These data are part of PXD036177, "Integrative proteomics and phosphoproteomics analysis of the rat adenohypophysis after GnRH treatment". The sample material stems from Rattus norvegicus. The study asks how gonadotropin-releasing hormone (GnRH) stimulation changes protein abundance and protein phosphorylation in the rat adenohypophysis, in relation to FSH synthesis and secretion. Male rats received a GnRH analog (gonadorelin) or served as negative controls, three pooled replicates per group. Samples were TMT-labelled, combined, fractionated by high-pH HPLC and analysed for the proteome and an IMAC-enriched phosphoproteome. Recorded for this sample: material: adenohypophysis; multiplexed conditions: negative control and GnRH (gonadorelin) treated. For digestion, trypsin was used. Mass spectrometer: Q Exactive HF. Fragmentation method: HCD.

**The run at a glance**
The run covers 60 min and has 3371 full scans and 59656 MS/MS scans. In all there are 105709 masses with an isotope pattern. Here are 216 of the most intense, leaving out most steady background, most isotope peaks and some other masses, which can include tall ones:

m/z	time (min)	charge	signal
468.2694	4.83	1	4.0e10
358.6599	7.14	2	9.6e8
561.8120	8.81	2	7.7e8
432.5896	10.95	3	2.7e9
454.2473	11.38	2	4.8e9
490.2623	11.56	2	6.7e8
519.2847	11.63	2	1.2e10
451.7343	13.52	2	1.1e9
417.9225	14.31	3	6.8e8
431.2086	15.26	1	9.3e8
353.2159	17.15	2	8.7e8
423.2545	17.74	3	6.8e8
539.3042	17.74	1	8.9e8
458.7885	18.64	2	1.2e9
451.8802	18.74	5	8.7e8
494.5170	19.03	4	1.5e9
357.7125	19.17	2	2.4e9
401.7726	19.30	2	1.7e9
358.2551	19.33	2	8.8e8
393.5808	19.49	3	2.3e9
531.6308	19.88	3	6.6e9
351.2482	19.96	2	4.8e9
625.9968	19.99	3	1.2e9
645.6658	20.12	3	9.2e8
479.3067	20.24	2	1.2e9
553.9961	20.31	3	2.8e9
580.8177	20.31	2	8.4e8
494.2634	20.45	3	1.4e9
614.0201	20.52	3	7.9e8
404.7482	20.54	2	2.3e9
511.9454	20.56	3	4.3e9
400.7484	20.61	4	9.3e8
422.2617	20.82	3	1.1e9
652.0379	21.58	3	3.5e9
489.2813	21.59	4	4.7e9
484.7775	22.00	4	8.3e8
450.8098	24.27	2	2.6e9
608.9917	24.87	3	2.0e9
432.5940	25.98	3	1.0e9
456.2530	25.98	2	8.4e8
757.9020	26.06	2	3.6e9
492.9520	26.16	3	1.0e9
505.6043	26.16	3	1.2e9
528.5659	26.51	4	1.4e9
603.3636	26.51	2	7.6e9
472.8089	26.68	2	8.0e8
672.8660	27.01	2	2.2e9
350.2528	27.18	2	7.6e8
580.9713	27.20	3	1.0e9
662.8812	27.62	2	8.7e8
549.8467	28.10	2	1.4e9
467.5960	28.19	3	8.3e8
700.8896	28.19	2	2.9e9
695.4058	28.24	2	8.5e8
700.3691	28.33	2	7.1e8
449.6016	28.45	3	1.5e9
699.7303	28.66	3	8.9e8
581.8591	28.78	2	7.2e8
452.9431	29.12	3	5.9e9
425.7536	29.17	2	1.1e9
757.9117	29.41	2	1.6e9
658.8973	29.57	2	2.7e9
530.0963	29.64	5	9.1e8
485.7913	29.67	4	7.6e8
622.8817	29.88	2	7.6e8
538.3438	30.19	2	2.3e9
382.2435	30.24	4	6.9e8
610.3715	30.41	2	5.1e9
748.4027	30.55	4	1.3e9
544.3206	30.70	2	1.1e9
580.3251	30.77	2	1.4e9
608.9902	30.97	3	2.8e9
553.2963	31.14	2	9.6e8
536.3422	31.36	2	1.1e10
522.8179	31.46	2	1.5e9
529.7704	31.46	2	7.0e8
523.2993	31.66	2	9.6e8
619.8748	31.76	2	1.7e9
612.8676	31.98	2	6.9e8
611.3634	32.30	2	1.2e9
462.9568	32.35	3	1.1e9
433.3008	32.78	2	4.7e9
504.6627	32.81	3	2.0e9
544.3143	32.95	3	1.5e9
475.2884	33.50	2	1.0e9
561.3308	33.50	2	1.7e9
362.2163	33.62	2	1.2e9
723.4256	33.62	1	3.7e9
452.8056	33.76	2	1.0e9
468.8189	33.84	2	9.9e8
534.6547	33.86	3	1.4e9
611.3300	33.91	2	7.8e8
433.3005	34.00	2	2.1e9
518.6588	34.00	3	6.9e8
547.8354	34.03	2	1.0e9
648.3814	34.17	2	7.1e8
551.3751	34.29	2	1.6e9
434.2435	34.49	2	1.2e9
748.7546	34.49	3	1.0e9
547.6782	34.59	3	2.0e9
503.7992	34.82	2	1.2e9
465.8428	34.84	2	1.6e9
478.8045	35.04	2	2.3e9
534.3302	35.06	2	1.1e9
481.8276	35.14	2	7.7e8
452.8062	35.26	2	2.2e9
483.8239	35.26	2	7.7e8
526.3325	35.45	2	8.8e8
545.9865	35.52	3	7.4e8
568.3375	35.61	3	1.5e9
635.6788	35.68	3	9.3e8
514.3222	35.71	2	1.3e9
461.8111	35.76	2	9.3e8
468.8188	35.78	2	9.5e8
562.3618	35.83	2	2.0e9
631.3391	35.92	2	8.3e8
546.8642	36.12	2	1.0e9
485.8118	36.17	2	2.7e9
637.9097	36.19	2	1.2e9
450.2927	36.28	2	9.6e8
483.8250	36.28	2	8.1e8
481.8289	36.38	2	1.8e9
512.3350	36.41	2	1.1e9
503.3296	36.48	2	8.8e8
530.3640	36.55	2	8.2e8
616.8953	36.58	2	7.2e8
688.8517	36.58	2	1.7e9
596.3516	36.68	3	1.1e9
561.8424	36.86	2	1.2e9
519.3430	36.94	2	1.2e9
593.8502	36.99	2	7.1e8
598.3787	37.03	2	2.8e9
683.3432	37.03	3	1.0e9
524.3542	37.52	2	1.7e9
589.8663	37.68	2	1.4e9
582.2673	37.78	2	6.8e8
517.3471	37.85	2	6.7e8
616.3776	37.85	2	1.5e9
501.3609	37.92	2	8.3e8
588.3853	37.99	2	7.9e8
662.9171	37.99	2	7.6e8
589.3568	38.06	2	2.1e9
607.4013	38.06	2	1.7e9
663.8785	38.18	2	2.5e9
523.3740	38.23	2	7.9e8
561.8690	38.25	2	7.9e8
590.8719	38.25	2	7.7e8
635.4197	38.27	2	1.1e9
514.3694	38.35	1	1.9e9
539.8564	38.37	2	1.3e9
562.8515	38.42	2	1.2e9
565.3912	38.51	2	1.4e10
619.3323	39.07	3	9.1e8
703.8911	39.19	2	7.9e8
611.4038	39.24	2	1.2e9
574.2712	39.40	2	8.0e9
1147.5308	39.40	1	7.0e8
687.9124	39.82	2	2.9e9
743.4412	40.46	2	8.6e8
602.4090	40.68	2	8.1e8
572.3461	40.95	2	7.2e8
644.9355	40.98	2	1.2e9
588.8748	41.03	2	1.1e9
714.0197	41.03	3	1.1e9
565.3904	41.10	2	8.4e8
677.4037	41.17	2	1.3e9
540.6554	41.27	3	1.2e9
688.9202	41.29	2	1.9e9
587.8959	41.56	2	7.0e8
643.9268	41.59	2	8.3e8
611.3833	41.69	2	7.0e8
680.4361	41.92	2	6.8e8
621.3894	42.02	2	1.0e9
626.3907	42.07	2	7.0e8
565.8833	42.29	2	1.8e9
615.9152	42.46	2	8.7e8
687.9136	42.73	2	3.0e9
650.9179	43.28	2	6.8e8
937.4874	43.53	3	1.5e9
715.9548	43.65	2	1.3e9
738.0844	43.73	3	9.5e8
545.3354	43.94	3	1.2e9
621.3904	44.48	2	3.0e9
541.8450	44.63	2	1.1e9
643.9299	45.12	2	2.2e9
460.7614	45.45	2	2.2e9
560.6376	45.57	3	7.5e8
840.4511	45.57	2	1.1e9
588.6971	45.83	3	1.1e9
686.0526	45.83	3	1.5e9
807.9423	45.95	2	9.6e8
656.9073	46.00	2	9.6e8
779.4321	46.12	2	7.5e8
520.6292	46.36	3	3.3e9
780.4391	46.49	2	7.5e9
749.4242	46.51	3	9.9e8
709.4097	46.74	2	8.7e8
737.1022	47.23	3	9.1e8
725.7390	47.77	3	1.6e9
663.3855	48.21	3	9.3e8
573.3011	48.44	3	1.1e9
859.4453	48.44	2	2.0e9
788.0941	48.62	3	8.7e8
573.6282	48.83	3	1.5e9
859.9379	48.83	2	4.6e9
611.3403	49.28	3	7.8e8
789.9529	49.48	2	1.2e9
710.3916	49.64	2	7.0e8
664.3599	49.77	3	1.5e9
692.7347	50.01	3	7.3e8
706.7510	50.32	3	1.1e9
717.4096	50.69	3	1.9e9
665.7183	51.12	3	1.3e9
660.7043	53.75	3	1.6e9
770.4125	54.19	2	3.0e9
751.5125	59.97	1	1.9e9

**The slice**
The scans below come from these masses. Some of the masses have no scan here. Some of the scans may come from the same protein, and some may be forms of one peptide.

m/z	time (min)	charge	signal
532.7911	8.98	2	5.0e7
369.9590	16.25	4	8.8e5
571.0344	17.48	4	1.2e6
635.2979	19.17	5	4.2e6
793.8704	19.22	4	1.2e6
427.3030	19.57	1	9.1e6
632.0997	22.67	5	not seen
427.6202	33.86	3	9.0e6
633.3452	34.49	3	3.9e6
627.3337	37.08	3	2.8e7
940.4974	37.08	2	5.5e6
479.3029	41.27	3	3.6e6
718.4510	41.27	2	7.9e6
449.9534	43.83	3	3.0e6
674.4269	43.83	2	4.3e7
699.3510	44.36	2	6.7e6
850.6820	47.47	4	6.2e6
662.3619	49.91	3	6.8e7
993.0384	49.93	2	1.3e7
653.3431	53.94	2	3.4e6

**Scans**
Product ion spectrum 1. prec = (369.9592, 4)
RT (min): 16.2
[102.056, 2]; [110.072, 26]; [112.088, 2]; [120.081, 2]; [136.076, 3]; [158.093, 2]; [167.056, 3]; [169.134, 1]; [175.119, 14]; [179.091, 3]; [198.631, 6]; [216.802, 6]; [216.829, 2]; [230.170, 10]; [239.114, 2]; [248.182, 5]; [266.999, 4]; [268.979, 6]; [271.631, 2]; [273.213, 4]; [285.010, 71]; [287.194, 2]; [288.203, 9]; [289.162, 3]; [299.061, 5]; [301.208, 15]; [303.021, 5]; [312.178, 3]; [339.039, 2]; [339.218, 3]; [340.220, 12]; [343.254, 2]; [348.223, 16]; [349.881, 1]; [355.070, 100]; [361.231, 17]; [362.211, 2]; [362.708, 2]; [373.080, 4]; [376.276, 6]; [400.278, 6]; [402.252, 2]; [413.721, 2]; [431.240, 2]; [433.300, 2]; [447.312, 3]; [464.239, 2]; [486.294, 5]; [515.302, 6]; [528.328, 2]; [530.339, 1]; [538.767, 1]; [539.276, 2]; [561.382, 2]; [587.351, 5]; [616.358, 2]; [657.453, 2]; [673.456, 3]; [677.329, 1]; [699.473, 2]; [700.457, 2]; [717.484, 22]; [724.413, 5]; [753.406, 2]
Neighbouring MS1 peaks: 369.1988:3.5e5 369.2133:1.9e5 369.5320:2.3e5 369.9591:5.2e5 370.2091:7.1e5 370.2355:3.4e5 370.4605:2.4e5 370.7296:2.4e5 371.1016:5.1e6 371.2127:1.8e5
Rank 1: [+229.1629]-AVDTHHGEILR
Certainty: 99%
Protein: Scavenger receptor class A, member 3 (Scara3, D3ZPA7)
Peak identities:
mz,ion
175.119,y1
288.203,y2
530.339,y4
587.351,y5
724.413,y6
362.708,y6^2
431.240,y7^2
539.276,y9^2
301.208,b1
400.278,b2
515.302,b3
616.358,b4
753.406,b5
538.767,b8^2
158.093,y1-NH3
273.213,a1
102.056,immonium E
110.072,immonium H
112.088,immonium R-NH3
230.170,cleaved tag

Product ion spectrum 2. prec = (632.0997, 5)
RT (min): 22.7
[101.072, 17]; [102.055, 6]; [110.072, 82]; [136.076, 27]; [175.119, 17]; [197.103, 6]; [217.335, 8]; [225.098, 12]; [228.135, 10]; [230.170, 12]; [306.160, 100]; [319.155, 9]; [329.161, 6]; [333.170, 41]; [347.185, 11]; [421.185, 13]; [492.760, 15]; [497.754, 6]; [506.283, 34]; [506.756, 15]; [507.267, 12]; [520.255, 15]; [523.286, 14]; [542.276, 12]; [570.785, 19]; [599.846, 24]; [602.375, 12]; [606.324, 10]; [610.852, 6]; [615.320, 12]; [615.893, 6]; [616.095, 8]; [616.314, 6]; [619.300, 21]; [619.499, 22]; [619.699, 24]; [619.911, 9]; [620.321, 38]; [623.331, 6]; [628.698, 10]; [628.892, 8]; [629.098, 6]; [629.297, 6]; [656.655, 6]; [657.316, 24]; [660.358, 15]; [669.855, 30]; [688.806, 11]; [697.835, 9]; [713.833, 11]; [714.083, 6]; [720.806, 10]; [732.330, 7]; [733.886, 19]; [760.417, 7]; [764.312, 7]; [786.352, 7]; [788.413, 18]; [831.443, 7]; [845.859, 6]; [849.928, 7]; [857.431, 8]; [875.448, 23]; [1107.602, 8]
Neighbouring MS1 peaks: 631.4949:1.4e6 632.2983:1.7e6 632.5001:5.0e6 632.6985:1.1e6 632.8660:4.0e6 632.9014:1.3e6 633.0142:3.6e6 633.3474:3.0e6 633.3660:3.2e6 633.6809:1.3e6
Rank 1: [+229.1629]-FEPGQSHAGVVQYSHNQM[+15.9949]QEHVDMR
Certainty: 99%
Protein: Collagen alpha-1(VI) chain (Col6a1, D3ZUL3)
Peak identities:
mz,ion
175.119,y1
306.160,y2
421.185,y3
520.255,y4
657.316,y5
329.161,y5^2
786.352,y6
720.806,y11^2
845.859,y13^2
506.283,b2
660.358,b4
788.413,b5
875.448,b6
506.756,b7^2
542.276,b8^2
570.785,b9^2
620.321,b10^2
669.855,b11^2
733.886,b12^2
656.655,b16^3
688.806,y11-CH4SO^2
857.431,b6-H2O
497.754,b7-H2O^2
849.928,b14-H2O^2
760.417,a5
619.300,parent-CH4SO^5
628.698,parent-NH3^5
197.103,int(SH-CO)
225.098,int(SH)
228.135,int(VQ)
101.072,immonium Q
102.055,immonium E
110.072,immonium H
136.076,immonium Y
230.170,cleaved tag
619.499,parent-CH4SO^5 isotope
619.699,parent-CH4SO^5 2nd isotope

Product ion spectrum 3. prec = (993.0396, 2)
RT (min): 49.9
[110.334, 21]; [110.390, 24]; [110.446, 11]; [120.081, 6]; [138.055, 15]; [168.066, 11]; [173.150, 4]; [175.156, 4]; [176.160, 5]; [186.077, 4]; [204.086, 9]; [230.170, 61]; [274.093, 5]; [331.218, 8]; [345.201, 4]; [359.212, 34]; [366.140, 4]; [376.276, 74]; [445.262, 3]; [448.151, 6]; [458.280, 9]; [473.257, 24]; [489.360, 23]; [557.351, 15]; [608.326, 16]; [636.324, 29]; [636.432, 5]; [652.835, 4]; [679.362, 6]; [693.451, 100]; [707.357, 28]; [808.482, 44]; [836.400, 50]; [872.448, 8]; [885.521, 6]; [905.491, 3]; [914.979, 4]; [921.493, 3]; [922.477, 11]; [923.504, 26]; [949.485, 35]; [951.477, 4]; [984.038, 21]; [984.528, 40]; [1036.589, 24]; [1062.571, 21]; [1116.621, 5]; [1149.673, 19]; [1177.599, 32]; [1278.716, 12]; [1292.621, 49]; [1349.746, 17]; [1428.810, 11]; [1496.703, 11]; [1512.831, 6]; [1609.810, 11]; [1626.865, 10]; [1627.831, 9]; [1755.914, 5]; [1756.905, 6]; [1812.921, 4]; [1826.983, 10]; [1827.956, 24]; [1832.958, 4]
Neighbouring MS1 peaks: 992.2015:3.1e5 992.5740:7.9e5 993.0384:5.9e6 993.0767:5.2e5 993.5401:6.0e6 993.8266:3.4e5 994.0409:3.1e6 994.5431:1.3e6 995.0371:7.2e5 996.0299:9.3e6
Rank 1: [+229.1629]-ENYAELLDDGFLK[+229.1629]
Certainty: 99%
Protein: Collagen alpha-1(VI) chain (Col6a1, D3ZUL3)
Peak identities:
mz,ion
376.276,y1
489.360,y2
636.432,y3
693.451,y4
808.482,y5
923.504,y6
1036.589,y7
1149.673,y8
1278.716,y9
1349.746,y10
1512.831,y11
1626.865,y12
359.212,b1
473.257,b2
636.324,b3
707.357,b4
836.400,b5
949.485,b6
1062.571,b7
1177.599,b8
1292.621,b9
1496.703,b11
1609.810,b12
905.491,y6-H2O
331.218,a1
445.262,a2
608.326,a3
679.362,a4
921.493,a6
984.038,parent-H2O^2
984.528,parent-NH3^2
120.081,immonium F
230.170,cleaved tag

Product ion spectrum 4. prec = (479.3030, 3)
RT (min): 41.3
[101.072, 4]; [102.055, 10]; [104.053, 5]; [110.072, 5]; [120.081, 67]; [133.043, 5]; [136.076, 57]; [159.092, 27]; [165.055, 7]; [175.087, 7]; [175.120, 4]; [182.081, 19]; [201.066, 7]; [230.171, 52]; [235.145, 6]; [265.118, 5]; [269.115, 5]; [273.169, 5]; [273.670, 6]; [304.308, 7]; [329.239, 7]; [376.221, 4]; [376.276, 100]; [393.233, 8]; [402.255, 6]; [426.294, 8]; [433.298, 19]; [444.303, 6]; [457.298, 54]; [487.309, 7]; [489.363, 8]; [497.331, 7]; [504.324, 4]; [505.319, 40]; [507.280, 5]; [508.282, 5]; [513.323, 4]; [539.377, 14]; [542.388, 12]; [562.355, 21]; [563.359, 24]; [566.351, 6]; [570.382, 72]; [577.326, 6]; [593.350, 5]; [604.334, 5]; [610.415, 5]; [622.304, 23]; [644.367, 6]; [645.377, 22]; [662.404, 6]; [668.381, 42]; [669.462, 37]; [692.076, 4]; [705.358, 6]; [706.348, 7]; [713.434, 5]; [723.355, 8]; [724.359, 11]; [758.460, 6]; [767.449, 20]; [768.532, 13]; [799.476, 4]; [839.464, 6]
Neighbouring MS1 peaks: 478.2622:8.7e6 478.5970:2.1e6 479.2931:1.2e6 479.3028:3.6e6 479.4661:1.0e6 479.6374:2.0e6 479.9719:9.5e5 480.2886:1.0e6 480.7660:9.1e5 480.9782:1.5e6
Rank 1: [+229.1629]-VQIVVYEK[+229.1629]
Certainty: 99%
Protein: Pcyox1l protein (Pcyox1l, B5DEI0)
Peak identities:
mz,ion
376.276,y1
505.319,y2
668.381,y3
767.449,y4
329.239,b1
457.298,b2
570.382,b3
487.309,y2-H2O
542.388,a3
101.072,immonium Q
102.055,immonium E
136.076,immonium Y
230.171,cleaved tag

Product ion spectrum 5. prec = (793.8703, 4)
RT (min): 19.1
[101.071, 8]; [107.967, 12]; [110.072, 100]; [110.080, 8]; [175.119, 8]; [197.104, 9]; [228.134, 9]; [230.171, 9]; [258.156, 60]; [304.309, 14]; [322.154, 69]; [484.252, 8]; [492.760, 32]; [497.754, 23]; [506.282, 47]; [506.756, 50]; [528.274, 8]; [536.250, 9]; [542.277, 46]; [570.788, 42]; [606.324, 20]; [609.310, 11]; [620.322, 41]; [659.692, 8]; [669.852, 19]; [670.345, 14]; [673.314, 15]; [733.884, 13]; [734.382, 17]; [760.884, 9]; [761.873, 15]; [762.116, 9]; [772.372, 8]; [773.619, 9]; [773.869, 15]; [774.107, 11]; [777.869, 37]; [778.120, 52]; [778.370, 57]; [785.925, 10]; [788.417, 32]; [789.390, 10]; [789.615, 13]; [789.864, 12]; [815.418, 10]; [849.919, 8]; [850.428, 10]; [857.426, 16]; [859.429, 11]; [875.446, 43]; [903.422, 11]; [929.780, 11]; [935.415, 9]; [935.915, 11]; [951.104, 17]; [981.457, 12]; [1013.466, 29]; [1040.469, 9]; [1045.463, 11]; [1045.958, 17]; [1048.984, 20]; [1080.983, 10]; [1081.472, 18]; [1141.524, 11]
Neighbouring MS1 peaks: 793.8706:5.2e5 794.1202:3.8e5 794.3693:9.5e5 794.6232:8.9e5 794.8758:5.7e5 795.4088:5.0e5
Relative to scan 2, the neutral mass is about 15.99 Da heavier. The peaks in common include scan 2's b6, b7^2, b8^2, b9^2, b10^2, b11^2, b12^2 and y1. Moved by the same mass: that scan's y2 to 322.154, y4 to 536.250, y5 to 673.314.
Rank 1: [+229.1629]-FEPGQSHAGVVQYSHNQM[+15.9949]QEHVDM[+15.9949]R
Certainty: 99%
Protein: Collagen alpha-1(VI) chain (Col6a1, D3ZUL3)
Peak identities:
mz,ion
175.119,y1
322.154,y2
536.250,y4
673.314,y5
1045.463,y17^2
1080.983,y18^2
506.282,b2
788.417,b5
875.446,b6
506.756,b7^2
542.277,b8^2
570.788,b9^2
620.322,b10^2
669.852,b11^2
733.884,b12^2
815.418,b13^2
951.104,b23^3
258.156,y2-CH4SO
609.310,y5-CH4SO
1013.466,y17-CH4SO^2
1048.984,y18-CH4SO^2
497.754,b7-H2O^2
849.919,b14-H2O^2
850.428,b14-NH3^2
777.869,parent-CH4SO^4
789.615,parent-NH3^4
228.134,int(VQ)
101.071,immonium Q
110.072,immonium H
230.171,cleaved tag
734.382,b12^2 isotope
778.120,parent-CH4SO^4 isotope
778.370,parent-CH4SO^4 2nd isotope
789.864,parent-NH3^4 isotope
1045.958,y17^2 isotope

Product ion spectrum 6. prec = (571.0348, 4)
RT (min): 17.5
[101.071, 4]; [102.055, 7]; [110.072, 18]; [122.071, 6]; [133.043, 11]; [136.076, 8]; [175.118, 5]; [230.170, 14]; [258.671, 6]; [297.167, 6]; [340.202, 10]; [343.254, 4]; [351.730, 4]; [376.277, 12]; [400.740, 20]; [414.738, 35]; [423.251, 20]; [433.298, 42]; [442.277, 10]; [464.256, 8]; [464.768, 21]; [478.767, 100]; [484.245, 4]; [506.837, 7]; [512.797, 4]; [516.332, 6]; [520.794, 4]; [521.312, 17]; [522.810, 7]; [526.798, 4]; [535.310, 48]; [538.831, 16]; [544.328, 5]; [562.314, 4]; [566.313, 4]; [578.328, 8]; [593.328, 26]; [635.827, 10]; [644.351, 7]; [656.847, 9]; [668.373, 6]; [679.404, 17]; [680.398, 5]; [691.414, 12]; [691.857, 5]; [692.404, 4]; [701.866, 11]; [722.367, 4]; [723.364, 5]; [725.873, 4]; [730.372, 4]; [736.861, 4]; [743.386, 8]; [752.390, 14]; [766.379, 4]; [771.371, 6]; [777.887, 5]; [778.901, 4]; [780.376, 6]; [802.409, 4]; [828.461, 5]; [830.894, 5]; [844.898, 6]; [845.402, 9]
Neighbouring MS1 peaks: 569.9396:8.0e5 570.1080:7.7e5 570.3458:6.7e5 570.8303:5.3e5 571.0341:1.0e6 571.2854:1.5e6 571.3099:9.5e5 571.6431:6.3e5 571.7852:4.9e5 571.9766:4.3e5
Rank 1: [+229.1629]-IHTGERPYEC[+57.0215]SEC[+57.0215]GK[+229.1629]
Certainty: 90%
Runners-up: [+229.1629]-LHTGERPYEC[+57.0215]SEC[+57.0215]GK[+229.1629], probability 10%
Protein: Zinc finger protein 612 (Predicted), isoform CRA_a (Zfp612_predicted, A6IZ50)
Peak identities for the first candidate:
mz,ion
376.277,y1
433.298,y2
593.328,y3
297.167,y3^2
722.367,y4
343.254,b1
656.847,b9^2
736.861,b10^2
780.376,b11^2
844.898,b12^2
771.371,b11-H2O^2
102.055,immonium E
110.072,immonium H
133.043,immonium C(cam)
136.076,immonium Y
230.170,cleaved tag
845.402,b12^2 isotope

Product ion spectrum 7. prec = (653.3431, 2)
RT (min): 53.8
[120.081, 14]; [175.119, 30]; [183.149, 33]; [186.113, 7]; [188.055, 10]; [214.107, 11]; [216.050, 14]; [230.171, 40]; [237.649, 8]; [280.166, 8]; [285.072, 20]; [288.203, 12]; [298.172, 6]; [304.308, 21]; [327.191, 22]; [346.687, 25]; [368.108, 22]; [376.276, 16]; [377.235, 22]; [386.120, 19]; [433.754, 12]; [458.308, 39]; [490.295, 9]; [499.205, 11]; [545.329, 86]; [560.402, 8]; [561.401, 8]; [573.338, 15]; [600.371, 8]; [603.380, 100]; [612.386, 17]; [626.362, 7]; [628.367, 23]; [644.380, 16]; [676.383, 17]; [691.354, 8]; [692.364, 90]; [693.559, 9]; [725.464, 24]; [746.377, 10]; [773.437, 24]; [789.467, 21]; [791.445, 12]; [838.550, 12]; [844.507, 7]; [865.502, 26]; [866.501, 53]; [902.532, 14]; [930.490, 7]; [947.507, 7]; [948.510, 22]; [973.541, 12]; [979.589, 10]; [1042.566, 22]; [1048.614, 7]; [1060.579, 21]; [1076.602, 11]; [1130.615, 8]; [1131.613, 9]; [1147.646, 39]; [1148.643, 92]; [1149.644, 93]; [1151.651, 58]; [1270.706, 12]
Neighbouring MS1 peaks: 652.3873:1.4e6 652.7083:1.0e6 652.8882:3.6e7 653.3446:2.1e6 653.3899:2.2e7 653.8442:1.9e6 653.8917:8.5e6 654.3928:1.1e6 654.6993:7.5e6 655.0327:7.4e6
Rank 1: no peptide assigned

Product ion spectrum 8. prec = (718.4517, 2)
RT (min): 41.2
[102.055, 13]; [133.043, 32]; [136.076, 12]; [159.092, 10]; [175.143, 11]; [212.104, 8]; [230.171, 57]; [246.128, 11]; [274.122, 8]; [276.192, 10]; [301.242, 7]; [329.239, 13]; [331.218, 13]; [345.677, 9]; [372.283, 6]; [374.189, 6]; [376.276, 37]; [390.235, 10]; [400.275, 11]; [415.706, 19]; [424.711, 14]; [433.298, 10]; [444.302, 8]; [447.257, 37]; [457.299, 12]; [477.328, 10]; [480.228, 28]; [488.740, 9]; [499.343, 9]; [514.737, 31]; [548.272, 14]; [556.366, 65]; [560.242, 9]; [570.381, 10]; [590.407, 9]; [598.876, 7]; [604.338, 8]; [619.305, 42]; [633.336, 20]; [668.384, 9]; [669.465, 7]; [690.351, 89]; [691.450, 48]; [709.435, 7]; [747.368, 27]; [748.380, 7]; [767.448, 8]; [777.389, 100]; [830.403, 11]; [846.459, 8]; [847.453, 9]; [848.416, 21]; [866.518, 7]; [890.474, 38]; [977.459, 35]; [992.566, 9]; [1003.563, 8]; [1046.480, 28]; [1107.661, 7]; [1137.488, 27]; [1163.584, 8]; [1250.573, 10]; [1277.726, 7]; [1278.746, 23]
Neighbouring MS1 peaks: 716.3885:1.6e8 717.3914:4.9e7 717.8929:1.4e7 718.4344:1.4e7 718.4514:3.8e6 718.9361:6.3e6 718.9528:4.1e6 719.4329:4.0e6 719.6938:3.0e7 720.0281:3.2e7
Same neutral mass as scan 4, in a different charge state and at about the same time. The peaks in common include scan 4's b1, b2, b3, y1, y3 and y4.
Rank 1: [+229.1629]-VQIVVYEK[+229.1629]
Certainty: 90%
Protein: Pcyox1l protein (Pcyox1l, B5DEI0)
Peak identities:
mz,ion
376.276,y1
668.384,y3
767.448,y4
866.518,y5
1107.661,y7
329.239,b1
457.299,b2
570.381,b3
301.242,a1
102.055,immonium E
136.076,immonium Y
230.171,cleaved tag

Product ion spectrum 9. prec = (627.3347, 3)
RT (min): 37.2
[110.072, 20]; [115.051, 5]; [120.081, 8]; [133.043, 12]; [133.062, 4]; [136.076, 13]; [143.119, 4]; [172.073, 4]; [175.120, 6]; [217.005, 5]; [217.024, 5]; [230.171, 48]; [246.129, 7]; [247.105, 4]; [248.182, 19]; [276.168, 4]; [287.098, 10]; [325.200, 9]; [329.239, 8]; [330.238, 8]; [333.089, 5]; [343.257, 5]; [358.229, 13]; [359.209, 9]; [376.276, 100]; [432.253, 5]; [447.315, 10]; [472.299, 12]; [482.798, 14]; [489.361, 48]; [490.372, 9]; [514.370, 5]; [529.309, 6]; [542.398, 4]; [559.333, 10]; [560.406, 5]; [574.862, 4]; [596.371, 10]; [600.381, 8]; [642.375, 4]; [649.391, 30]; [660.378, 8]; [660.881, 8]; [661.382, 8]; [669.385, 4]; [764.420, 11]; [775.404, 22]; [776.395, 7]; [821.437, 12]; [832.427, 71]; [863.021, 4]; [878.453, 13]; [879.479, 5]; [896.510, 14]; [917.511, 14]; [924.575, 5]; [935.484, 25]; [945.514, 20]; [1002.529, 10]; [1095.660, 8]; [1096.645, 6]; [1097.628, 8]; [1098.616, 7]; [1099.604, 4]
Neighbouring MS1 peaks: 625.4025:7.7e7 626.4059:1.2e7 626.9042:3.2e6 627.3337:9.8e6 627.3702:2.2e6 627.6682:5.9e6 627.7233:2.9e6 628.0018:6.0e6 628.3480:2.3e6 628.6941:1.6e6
Rank 1: [+229.1629]-EISTDGLGGGDC[+57.0215]LK[+229.1629]
Certainty: 99%
Protein: 1-acyl-sn-glycerol-3-phosphate acyltransferase (Agpat1, F7EQT9)
Peak identities:
mz,ion
376.276,y1
489.361,y2
649.391,y3
325.200,y3^2
764.420,y4
821.437,y5
935.484,y7
472.299,b2
559.333,b3
660.378,b4
775.404,b5
832.427,b6
945.514,b7
1002.529,b8
917.511,a7
115.051,int(GG)
172.073,int(GGG)
287.098,int(GGGD)
333.089,int(GDC[+57.0215])
133.043,immonium C(cam)
230.171,cleaved tag

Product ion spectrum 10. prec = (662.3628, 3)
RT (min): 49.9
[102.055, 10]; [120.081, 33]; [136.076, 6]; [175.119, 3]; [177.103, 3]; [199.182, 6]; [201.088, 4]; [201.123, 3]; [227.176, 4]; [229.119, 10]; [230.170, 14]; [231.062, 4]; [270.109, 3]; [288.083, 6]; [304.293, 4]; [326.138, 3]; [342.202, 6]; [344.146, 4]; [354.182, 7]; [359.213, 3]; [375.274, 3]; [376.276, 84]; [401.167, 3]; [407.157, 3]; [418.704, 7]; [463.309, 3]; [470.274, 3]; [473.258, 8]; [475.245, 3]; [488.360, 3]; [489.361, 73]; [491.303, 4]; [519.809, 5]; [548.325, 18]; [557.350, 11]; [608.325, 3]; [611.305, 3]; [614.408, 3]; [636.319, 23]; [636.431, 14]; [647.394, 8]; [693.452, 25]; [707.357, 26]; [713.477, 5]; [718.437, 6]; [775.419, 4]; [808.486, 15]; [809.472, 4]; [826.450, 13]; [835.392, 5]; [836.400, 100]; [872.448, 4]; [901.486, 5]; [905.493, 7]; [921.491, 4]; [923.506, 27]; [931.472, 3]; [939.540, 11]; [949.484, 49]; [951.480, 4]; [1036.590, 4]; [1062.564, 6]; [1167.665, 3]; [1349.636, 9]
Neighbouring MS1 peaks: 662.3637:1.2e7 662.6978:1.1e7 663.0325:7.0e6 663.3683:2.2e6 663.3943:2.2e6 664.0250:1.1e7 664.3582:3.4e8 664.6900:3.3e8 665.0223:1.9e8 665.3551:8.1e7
Same neutral mass as scan 3, in a different charge state and at about the same time. Recurring here: scan 3's b6, b7, y1, y2, y3, y4, y6 and y7.
Rank 1: [+229.1629]-ENYAELLDDGFLK[+229.1629]
Certainty: 99%
Protein: Collagen alpha-1(VI) chain (Col6a1, D3ZUL3)
Peak identities:
mz,ion
376.276,y1
489.361,y2
636.431,y3
693.452,y4
923.506,y6
1036.590,y7
359.213,b1
473.258,b2
636.319,b3
707.357,b4
836.400,b5
949.484,b6
1062.564,b7
1349.636,b10
905.493,y6-H2O
931.472,b6-H2O
608.325,a3
921.491,a6
199.182,int(LL-CO)
201.088,int(AE)
201.123,int(LD-CO)
227.176,int(LL)
229.119,int(LD)
231.062,int(DD)
288.083,int(DDG)
342.202,int(LLD)
344.146,int(LDD)
401.167,int(LDDG)
102.055,immonium E
120.081,immonium F
136.076,immonium Y
230.170,cleaved tag

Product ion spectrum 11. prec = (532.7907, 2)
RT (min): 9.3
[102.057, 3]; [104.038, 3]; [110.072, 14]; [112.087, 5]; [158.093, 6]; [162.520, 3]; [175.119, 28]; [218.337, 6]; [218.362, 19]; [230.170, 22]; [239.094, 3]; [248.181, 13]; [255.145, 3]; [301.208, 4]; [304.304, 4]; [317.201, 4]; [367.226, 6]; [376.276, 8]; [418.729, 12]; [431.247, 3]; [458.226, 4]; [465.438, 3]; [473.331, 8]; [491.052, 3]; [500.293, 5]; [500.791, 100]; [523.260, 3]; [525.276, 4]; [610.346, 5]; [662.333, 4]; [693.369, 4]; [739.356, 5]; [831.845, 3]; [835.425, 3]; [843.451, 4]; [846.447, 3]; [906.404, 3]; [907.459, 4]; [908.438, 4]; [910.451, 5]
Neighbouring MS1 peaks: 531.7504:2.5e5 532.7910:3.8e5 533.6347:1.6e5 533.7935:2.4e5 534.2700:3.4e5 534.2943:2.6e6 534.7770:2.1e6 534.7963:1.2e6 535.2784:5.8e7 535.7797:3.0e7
Rank 1: unknown

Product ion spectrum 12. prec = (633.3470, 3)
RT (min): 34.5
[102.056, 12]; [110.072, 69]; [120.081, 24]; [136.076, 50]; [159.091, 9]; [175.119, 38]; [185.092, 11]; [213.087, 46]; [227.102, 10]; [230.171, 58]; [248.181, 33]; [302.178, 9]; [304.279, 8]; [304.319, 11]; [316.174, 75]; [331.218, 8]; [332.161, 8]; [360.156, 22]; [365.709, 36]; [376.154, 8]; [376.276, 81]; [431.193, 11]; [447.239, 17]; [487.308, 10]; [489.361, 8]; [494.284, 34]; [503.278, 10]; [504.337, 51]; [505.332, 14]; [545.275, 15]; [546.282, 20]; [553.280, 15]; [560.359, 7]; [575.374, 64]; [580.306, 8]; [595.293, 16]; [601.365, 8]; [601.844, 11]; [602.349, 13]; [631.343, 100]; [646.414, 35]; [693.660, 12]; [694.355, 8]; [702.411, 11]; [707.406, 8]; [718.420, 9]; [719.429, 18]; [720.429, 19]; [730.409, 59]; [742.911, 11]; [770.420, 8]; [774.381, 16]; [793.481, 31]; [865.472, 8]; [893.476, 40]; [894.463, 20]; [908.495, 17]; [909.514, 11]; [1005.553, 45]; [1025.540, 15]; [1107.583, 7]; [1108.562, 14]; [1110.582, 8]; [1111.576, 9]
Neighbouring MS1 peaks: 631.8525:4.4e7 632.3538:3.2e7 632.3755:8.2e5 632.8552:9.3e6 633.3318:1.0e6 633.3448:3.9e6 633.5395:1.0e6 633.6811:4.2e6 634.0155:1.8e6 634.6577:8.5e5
Rank 1: [+229.1629]-TYHVYPDFAAQK[+229.1629]
Certainty: 99%
Protein: Zinc fingers and homeoboxes protein 2 (Zhx2, Q80VX4)
Peak identities:
mz,ion
376.276,y1
504.337,y2
575.374,y3
646.414,y4
793.481,y5
908.495,y6
1005.553,y7
503.278,y7^2
331.218,b1
494.284,b2
631.343,b3
316.174,b3^2
730.409,b4
365.709,b4^2
893.476,b5
447.239,b5^2
553.280,b7^2
487.308,y2-NH3
694.355,y10-NH3^2
702.411,a4
185.092,int(PD-CO)
213.087,int(PD)
360.156,int(PDF)
376.154,int(YPD)
431.193,int(PDFA)
110.072,immonium H
120.081,immonium F
136.076,immonium Y
230.171,cleaved tag

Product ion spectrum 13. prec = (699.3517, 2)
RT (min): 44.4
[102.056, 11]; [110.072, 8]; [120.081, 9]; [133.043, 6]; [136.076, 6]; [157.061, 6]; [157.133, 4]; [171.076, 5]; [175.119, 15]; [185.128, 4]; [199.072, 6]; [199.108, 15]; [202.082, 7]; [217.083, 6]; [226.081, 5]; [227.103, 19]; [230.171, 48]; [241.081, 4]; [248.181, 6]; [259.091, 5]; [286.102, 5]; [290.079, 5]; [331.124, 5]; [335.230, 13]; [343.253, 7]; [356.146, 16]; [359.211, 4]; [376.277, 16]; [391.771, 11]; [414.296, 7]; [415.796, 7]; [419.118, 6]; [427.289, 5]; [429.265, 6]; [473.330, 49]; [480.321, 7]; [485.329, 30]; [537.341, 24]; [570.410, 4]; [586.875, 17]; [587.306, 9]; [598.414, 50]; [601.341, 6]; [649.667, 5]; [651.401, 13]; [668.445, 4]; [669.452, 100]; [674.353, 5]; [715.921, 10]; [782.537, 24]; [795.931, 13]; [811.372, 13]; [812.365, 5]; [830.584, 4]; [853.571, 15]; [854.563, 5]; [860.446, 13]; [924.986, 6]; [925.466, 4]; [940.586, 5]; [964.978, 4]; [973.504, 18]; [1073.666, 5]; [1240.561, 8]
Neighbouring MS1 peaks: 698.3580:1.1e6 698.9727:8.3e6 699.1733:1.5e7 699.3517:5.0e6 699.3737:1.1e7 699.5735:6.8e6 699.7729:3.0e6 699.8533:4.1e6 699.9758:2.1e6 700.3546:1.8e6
Rank 1: [+229.1629]-EIDSWFSER
Certainty: 90%
Protein: Zinc fingers and homeoboxes protein 2 (Zhx2, Q80VX4)
Peak identities:
mz,ion
175.119,y1
811.372,y6
359.211,b1
674.353,b4
860.446,b5
102.056,immonium E
120.081,immonium F
230.171,cleaved tag
Probably co-isolated: [+229.1629]-LAALALASSENSSTPEEC[+57.0215]EEVNEK[+229.1629]PK[+229.1629] [z=5] - y1 376.277, y2 473.330, b3 485.329, b4 598.414, b5 669.452, b6 782.537, y3 830.584, b7 853.571, y5 1073.666

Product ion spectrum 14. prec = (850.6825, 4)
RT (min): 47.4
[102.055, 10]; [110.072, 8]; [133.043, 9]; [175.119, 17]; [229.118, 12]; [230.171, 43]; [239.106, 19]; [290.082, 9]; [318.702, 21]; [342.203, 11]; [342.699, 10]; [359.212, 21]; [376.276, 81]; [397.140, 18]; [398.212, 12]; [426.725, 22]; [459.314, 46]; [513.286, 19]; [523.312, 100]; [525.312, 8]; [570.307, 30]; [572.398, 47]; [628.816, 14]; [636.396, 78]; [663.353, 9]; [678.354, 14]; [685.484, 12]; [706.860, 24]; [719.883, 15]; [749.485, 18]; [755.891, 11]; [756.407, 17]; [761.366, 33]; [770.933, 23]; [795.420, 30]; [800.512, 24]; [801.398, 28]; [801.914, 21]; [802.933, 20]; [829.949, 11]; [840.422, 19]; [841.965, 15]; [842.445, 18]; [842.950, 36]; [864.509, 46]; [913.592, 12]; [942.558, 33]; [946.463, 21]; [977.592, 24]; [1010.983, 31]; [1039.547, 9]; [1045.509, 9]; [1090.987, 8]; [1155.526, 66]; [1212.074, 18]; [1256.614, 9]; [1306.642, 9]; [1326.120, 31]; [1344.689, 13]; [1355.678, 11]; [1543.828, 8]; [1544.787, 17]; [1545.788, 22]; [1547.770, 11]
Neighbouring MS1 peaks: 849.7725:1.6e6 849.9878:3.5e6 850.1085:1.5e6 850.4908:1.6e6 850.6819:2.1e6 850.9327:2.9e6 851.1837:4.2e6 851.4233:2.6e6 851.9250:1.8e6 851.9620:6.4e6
Rank 1: [+229.1629]-GPEGPQGPP[+15.9949]GHVGPP[+15.9949]GPDEC[+57.0215]EILDIIM[+15.9949]K[+229.1629]
Certainty: 65%
Protein: Collagen alpha-1(VI) chain (Col6a1, D3ZUL3), if the peptide is right
Peak identities:
mz,ion
376.276,y1
523.312,y2
636.396,y3
318.702,y3^2
749.485,y4
864.509,y5
977.592,y6
513.286,b3
570.307,b4
795.420,b6
1256.614,b11
628.816,b11^2
1355.678,b12
678.354,b12^2
706.860,b13^2
840.422,b16^2
946.463,b18^2
1010.983,b19^2
1090.987,b20^2
1155.526,b21^2
1212.074,b22^2
1326.120,b24^2
459.314,y2-CH4SO
572.398,y3-CH4SO
685.484,y4-CH4SO
800.512,y5-CH4SO
913.592,y6-CH4SO
1045.509,b9-NH3
229.118,int(LD)
290.082,int(EC[+57.0215])
342.203,int(ILD)
102.055,immonium E
110.072,immonium H
133.043,immonium C(cam)
230.171,cleaved tag

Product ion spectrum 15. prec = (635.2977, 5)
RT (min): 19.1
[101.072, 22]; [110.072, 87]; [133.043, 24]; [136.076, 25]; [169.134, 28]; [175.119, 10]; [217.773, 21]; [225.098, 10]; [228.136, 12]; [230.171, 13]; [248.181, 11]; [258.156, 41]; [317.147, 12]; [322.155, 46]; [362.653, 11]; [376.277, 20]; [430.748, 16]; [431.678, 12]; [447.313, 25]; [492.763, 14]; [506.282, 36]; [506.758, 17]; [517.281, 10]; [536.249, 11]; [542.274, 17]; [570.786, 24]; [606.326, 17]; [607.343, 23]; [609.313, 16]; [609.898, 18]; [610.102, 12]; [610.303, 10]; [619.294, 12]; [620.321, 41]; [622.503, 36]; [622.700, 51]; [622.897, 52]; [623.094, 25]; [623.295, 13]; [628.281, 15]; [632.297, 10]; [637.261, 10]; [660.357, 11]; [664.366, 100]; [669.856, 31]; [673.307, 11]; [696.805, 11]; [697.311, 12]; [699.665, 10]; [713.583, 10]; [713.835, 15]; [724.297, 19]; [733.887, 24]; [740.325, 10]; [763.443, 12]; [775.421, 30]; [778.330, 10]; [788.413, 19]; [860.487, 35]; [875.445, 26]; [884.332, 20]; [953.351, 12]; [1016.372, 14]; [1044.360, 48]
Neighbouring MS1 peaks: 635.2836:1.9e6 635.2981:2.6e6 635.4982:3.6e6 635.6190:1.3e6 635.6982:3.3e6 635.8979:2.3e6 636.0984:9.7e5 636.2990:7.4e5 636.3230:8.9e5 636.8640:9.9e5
Same neutral mass as scan 5, in a different charge state and at about the same time. Recurring here: scan 5's b9^2, b10^2, b11^2, b12^2, y1, y2, y4 and y5.
Rank 1: [+229.1629]-FEPGQSHAGVVQYSHNQM[+15.9949]QEHVDM[+15.9949]R
Certainty: 99%
Protein: Collagen alpha-1(VI) chain (Col6a1, D3ZUL3)
Peak identities:
mz,ion
175.119,y1
322.155,y2
536.249,y4
673.307,y5
697.311,y17^3
506.282,b2
660.357,b4
788.413,b5
875.445,b6
506.758,b7^2
542.274,b8^2
570.786,b9^2
620.321,b10^2
669.856,b11^2
733.887,b12^2
258.156,y2-CH4SO
609.313,y5-CH4SO
228.136,int(AGV)
101.072,immonium Q
110.072,immonium H
136.076,immonium Y
230.171,cleaved tag

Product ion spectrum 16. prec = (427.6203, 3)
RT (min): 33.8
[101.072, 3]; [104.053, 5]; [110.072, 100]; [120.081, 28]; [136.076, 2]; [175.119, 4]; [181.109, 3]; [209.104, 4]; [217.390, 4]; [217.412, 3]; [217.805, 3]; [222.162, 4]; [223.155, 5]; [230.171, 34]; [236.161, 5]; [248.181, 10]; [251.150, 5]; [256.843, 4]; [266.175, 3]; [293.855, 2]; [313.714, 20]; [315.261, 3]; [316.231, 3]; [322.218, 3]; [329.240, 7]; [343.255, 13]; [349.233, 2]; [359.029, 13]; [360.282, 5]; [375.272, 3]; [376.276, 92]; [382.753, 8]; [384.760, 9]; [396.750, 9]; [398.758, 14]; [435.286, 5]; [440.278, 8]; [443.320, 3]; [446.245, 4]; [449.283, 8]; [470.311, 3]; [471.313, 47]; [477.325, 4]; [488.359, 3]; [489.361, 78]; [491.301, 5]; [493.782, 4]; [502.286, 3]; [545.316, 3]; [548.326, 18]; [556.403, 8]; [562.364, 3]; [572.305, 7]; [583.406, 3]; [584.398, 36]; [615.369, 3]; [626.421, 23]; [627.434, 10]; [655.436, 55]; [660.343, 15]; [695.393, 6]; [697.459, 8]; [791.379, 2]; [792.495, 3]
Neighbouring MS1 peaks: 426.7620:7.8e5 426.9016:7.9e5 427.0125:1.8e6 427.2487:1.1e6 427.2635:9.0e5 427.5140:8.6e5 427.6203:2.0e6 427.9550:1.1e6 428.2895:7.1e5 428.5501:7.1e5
Rank 1: [+229.1629]-LQIAHLK[+229.1629]
Certainty: 99%
Protein: Zinc fingers and homeoboxes protein 2 (Zhx2, Q80VX4)
Peak identities:
mz,ion
376.276,y1
489.361,y2
626.421,y3
313.714,y3^2
697.459,y4
349.233,y4^2
343.255,b1
471.313,b2
584.398,b3
655.436,b4
792.495,b5
396.750,b5^2
315.261,a1
443.320,a2
556.403,a3
181.109,int(AH-CO)
209.104,int(AH)
223.155,int(HL-CO)
251.150,int(HL)
101.072,immonium Q
110.072,immonium H
230.171,cleaved tag

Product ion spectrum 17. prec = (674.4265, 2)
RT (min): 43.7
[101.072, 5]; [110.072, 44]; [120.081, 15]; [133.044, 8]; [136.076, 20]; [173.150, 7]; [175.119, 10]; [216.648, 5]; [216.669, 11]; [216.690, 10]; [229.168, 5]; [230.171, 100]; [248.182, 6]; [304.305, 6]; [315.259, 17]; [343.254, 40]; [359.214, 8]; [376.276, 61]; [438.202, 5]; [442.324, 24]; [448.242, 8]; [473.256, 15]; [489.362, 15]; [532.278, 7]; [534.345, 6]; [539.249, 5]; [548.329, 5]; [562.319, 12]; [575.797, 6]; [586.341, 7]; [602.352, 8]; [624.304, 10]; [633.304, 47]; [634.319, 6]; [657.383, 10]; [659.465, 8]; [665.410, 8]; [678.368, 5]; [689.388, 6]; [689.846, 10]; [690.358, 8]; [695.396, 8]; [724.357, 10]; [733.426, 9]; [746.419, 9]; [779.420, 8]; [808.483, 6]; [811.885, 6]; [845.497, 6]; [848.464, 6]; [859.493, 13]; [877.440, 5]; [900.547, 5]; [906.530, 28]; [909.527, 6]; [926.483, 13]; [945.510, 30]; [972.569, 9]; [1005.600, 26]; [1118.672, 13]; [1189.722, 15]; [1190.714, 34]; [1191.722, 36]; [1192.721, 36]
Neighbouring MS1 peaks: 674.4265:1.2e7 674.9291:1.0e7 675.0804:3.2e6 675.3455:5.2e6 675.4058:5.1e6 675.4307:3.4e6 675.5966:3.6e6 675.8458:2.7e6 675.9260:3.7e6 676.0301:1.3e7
Rank 1: [+229.1629]-LVC[+57.0215]SGLLK[+229.1629]
Certainty: 99%
Protein: Pcyox1l protein (Pcyox1l, B5DEI0)
Peak identities:
mz,ion
376.276,y1
489.362,y2
659.465,y4
906.530,y6
1005.600,y7
343.254,b1
442.324,b2
602.352,b3
689.388,b4
859.493,b6
972.569,b7
315.259,a1
133.044,immonium C(cam)
230.171,cleaved tag

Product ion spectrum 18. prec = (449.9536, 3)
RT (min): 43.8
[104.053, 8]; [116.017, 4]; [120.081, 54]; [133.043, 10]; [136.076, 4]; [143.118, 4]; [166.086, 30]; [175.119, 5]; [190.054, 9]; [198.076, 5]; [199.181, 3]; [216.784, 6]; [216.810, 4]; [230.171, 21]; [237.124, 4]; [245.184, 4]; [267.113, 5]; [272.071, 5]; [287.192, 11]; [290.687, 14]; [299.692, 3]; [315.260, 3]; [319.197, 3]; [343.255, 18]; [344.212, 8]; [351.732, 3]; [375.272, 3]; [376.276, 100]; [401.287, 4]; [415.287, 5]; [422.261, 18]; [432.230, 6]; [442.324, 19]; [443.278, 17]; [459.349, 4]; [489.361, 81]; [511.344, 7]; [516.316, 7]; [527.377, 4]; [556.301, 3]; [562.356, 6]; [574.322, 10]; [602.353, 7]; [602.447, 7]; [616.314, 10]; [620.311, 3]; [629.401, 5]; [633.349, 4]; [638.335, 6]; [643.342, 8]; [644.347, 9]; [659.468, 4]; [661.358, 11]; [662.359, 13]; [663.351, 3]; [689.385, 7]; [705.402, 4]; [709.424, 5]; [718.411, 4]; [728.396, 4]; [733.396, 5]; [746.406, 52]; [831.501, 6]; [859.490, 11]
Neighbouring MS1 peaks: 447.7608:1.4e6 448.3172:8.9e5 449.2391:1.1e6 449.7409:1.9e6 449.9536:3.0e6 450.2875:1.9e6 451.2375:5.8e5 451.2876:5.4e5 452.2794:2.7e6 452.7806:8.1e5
Same neutral mass as scan 17, at another charge and at about the same time. Shared peaks include scan 17's b1, b2, b3, b4, b6, y1, y2 and y4.
Rank 1: [+229.1629]-LVC[+57.0215]SGLLK[+229.1629]
Certainty: 99%
Protein: Pcyox1l protein (Pcyox1l, B5DEI0)
Peak identities:
mz,ion
376.276,y1
489.361,y2
245.184,y2^2
602.447,y3
659.468,y4
343.255,b1
442.324,b2
602.353,b3
689.385,b4
746.406,b5
859.490,b6
728.396,b5-H2O
315.260,a1
718.411,a5
831.501,a6
133.043,immonium C(cam)
230.171,cleaved tag

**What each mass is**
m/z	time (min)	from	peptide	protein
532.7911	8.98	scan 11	unknown	-
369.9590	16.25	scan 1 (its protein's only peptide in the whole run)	[+229.1629]-AVDTHHGEILR	Scara3 (rests on one peptide)
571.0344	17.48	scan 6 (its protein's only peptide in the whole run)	[+229.1629]-IHTGERPYEC[+57.0215]SEC[+57.0215]GK[+229.1629]	Zinc finger protein 612 (Predicted), isoform CRA_a (A6IZ50) (rests on one peptide)
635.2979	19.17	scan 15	[+229.1629]-FEPGQSHAGVVQYSHNQM[+15.9949]QEHVDM[+15.9949]R	Col6a1
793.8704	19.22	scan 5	[+229.1629]-FEPGQSHAGVVQYSHNQM[+15.9949]QEHVDM[+15.9949]R	Col6a1
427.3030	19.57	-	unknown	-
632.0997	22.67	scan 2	[+229.1629]-FEPGQSHAGVVQYSHNQM[+15.9949]QEHVDMR	Col6a1
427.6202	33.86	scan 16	[+229.1629]-LQIAHLK[+229.1629]	Zhx2
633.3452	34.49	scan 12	[+229.1629]-TYHVYPDFAAQK[+229.1629]	Zhx2
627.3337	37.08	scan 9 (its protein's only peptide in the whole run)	[+229.1629]-EISTDGLGGGDC[+57.0215]LK[+229.1629]	Agpat1 (rests on one peptide)
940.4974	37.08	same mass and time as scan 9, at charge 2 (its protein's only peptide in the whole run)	[+229.1629]-EISTDGLGGGDC[+57.0215]LK[+229.1629]	Agpat1 (rests on one peptide)
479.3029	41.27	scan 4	[+229.1629]-VQIVVYEK[+229.1629]	Pcyox1l
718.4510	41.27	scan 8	[+229.1629]-VQIVVYEK[+229.1629]	Pcyox1l
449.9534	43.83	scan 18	[+229.1629]-LVC[+57.0215]SGLLK[+229.1629]	Pcyox1l
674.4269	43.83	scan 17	[+229.1629]-LVC[+57.0215]SGLLK[+229.1629]	Pcyox1l
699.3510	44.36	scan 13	[+229.1629]-EIDSWFSER	Zhx2
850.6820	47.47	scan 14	[+229.1629]-GPEGPQGPP[+15.9949]GHVGPP[+15.9949]GPDEC[+57.0215]EILDIIM[+15.9949]K[+229.1629] (uncertain)	Col6a1, if the peptide is right
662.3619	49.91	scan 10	[+229.1629]-ENYAELLDDGFLK[+229.1629]	Col6a1
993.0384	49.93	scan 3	[+229.1629]-ENYAELLDDGFLK[+229.1629]	Col6a1
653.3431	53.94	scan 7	unknown	-

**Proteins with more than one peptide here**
- Scans 2, 3, 5, 10 and 15: 2 peptides of Collagen alpha-1(VI) chain (Col6a1, D3ZUL3). These scans cover residues 661-685 and 797-809 of its 1034 residues. Scan 14 may belong here too.
- Scans 4, 8, 17 and 18: 2 peptides of Pcyox1l protein (Pcyox1l, B5DEI0). These scans cover residues 53-60 and 248-255 of its 494 residues.
- Scans 12, 13 and 16: 3 peptides of Zinc fingers and homeoboxes protein 2 (Zhx2, Q80VX4). These scans cover residues 449-455, 521-532 and 572-580 of its 836 residues.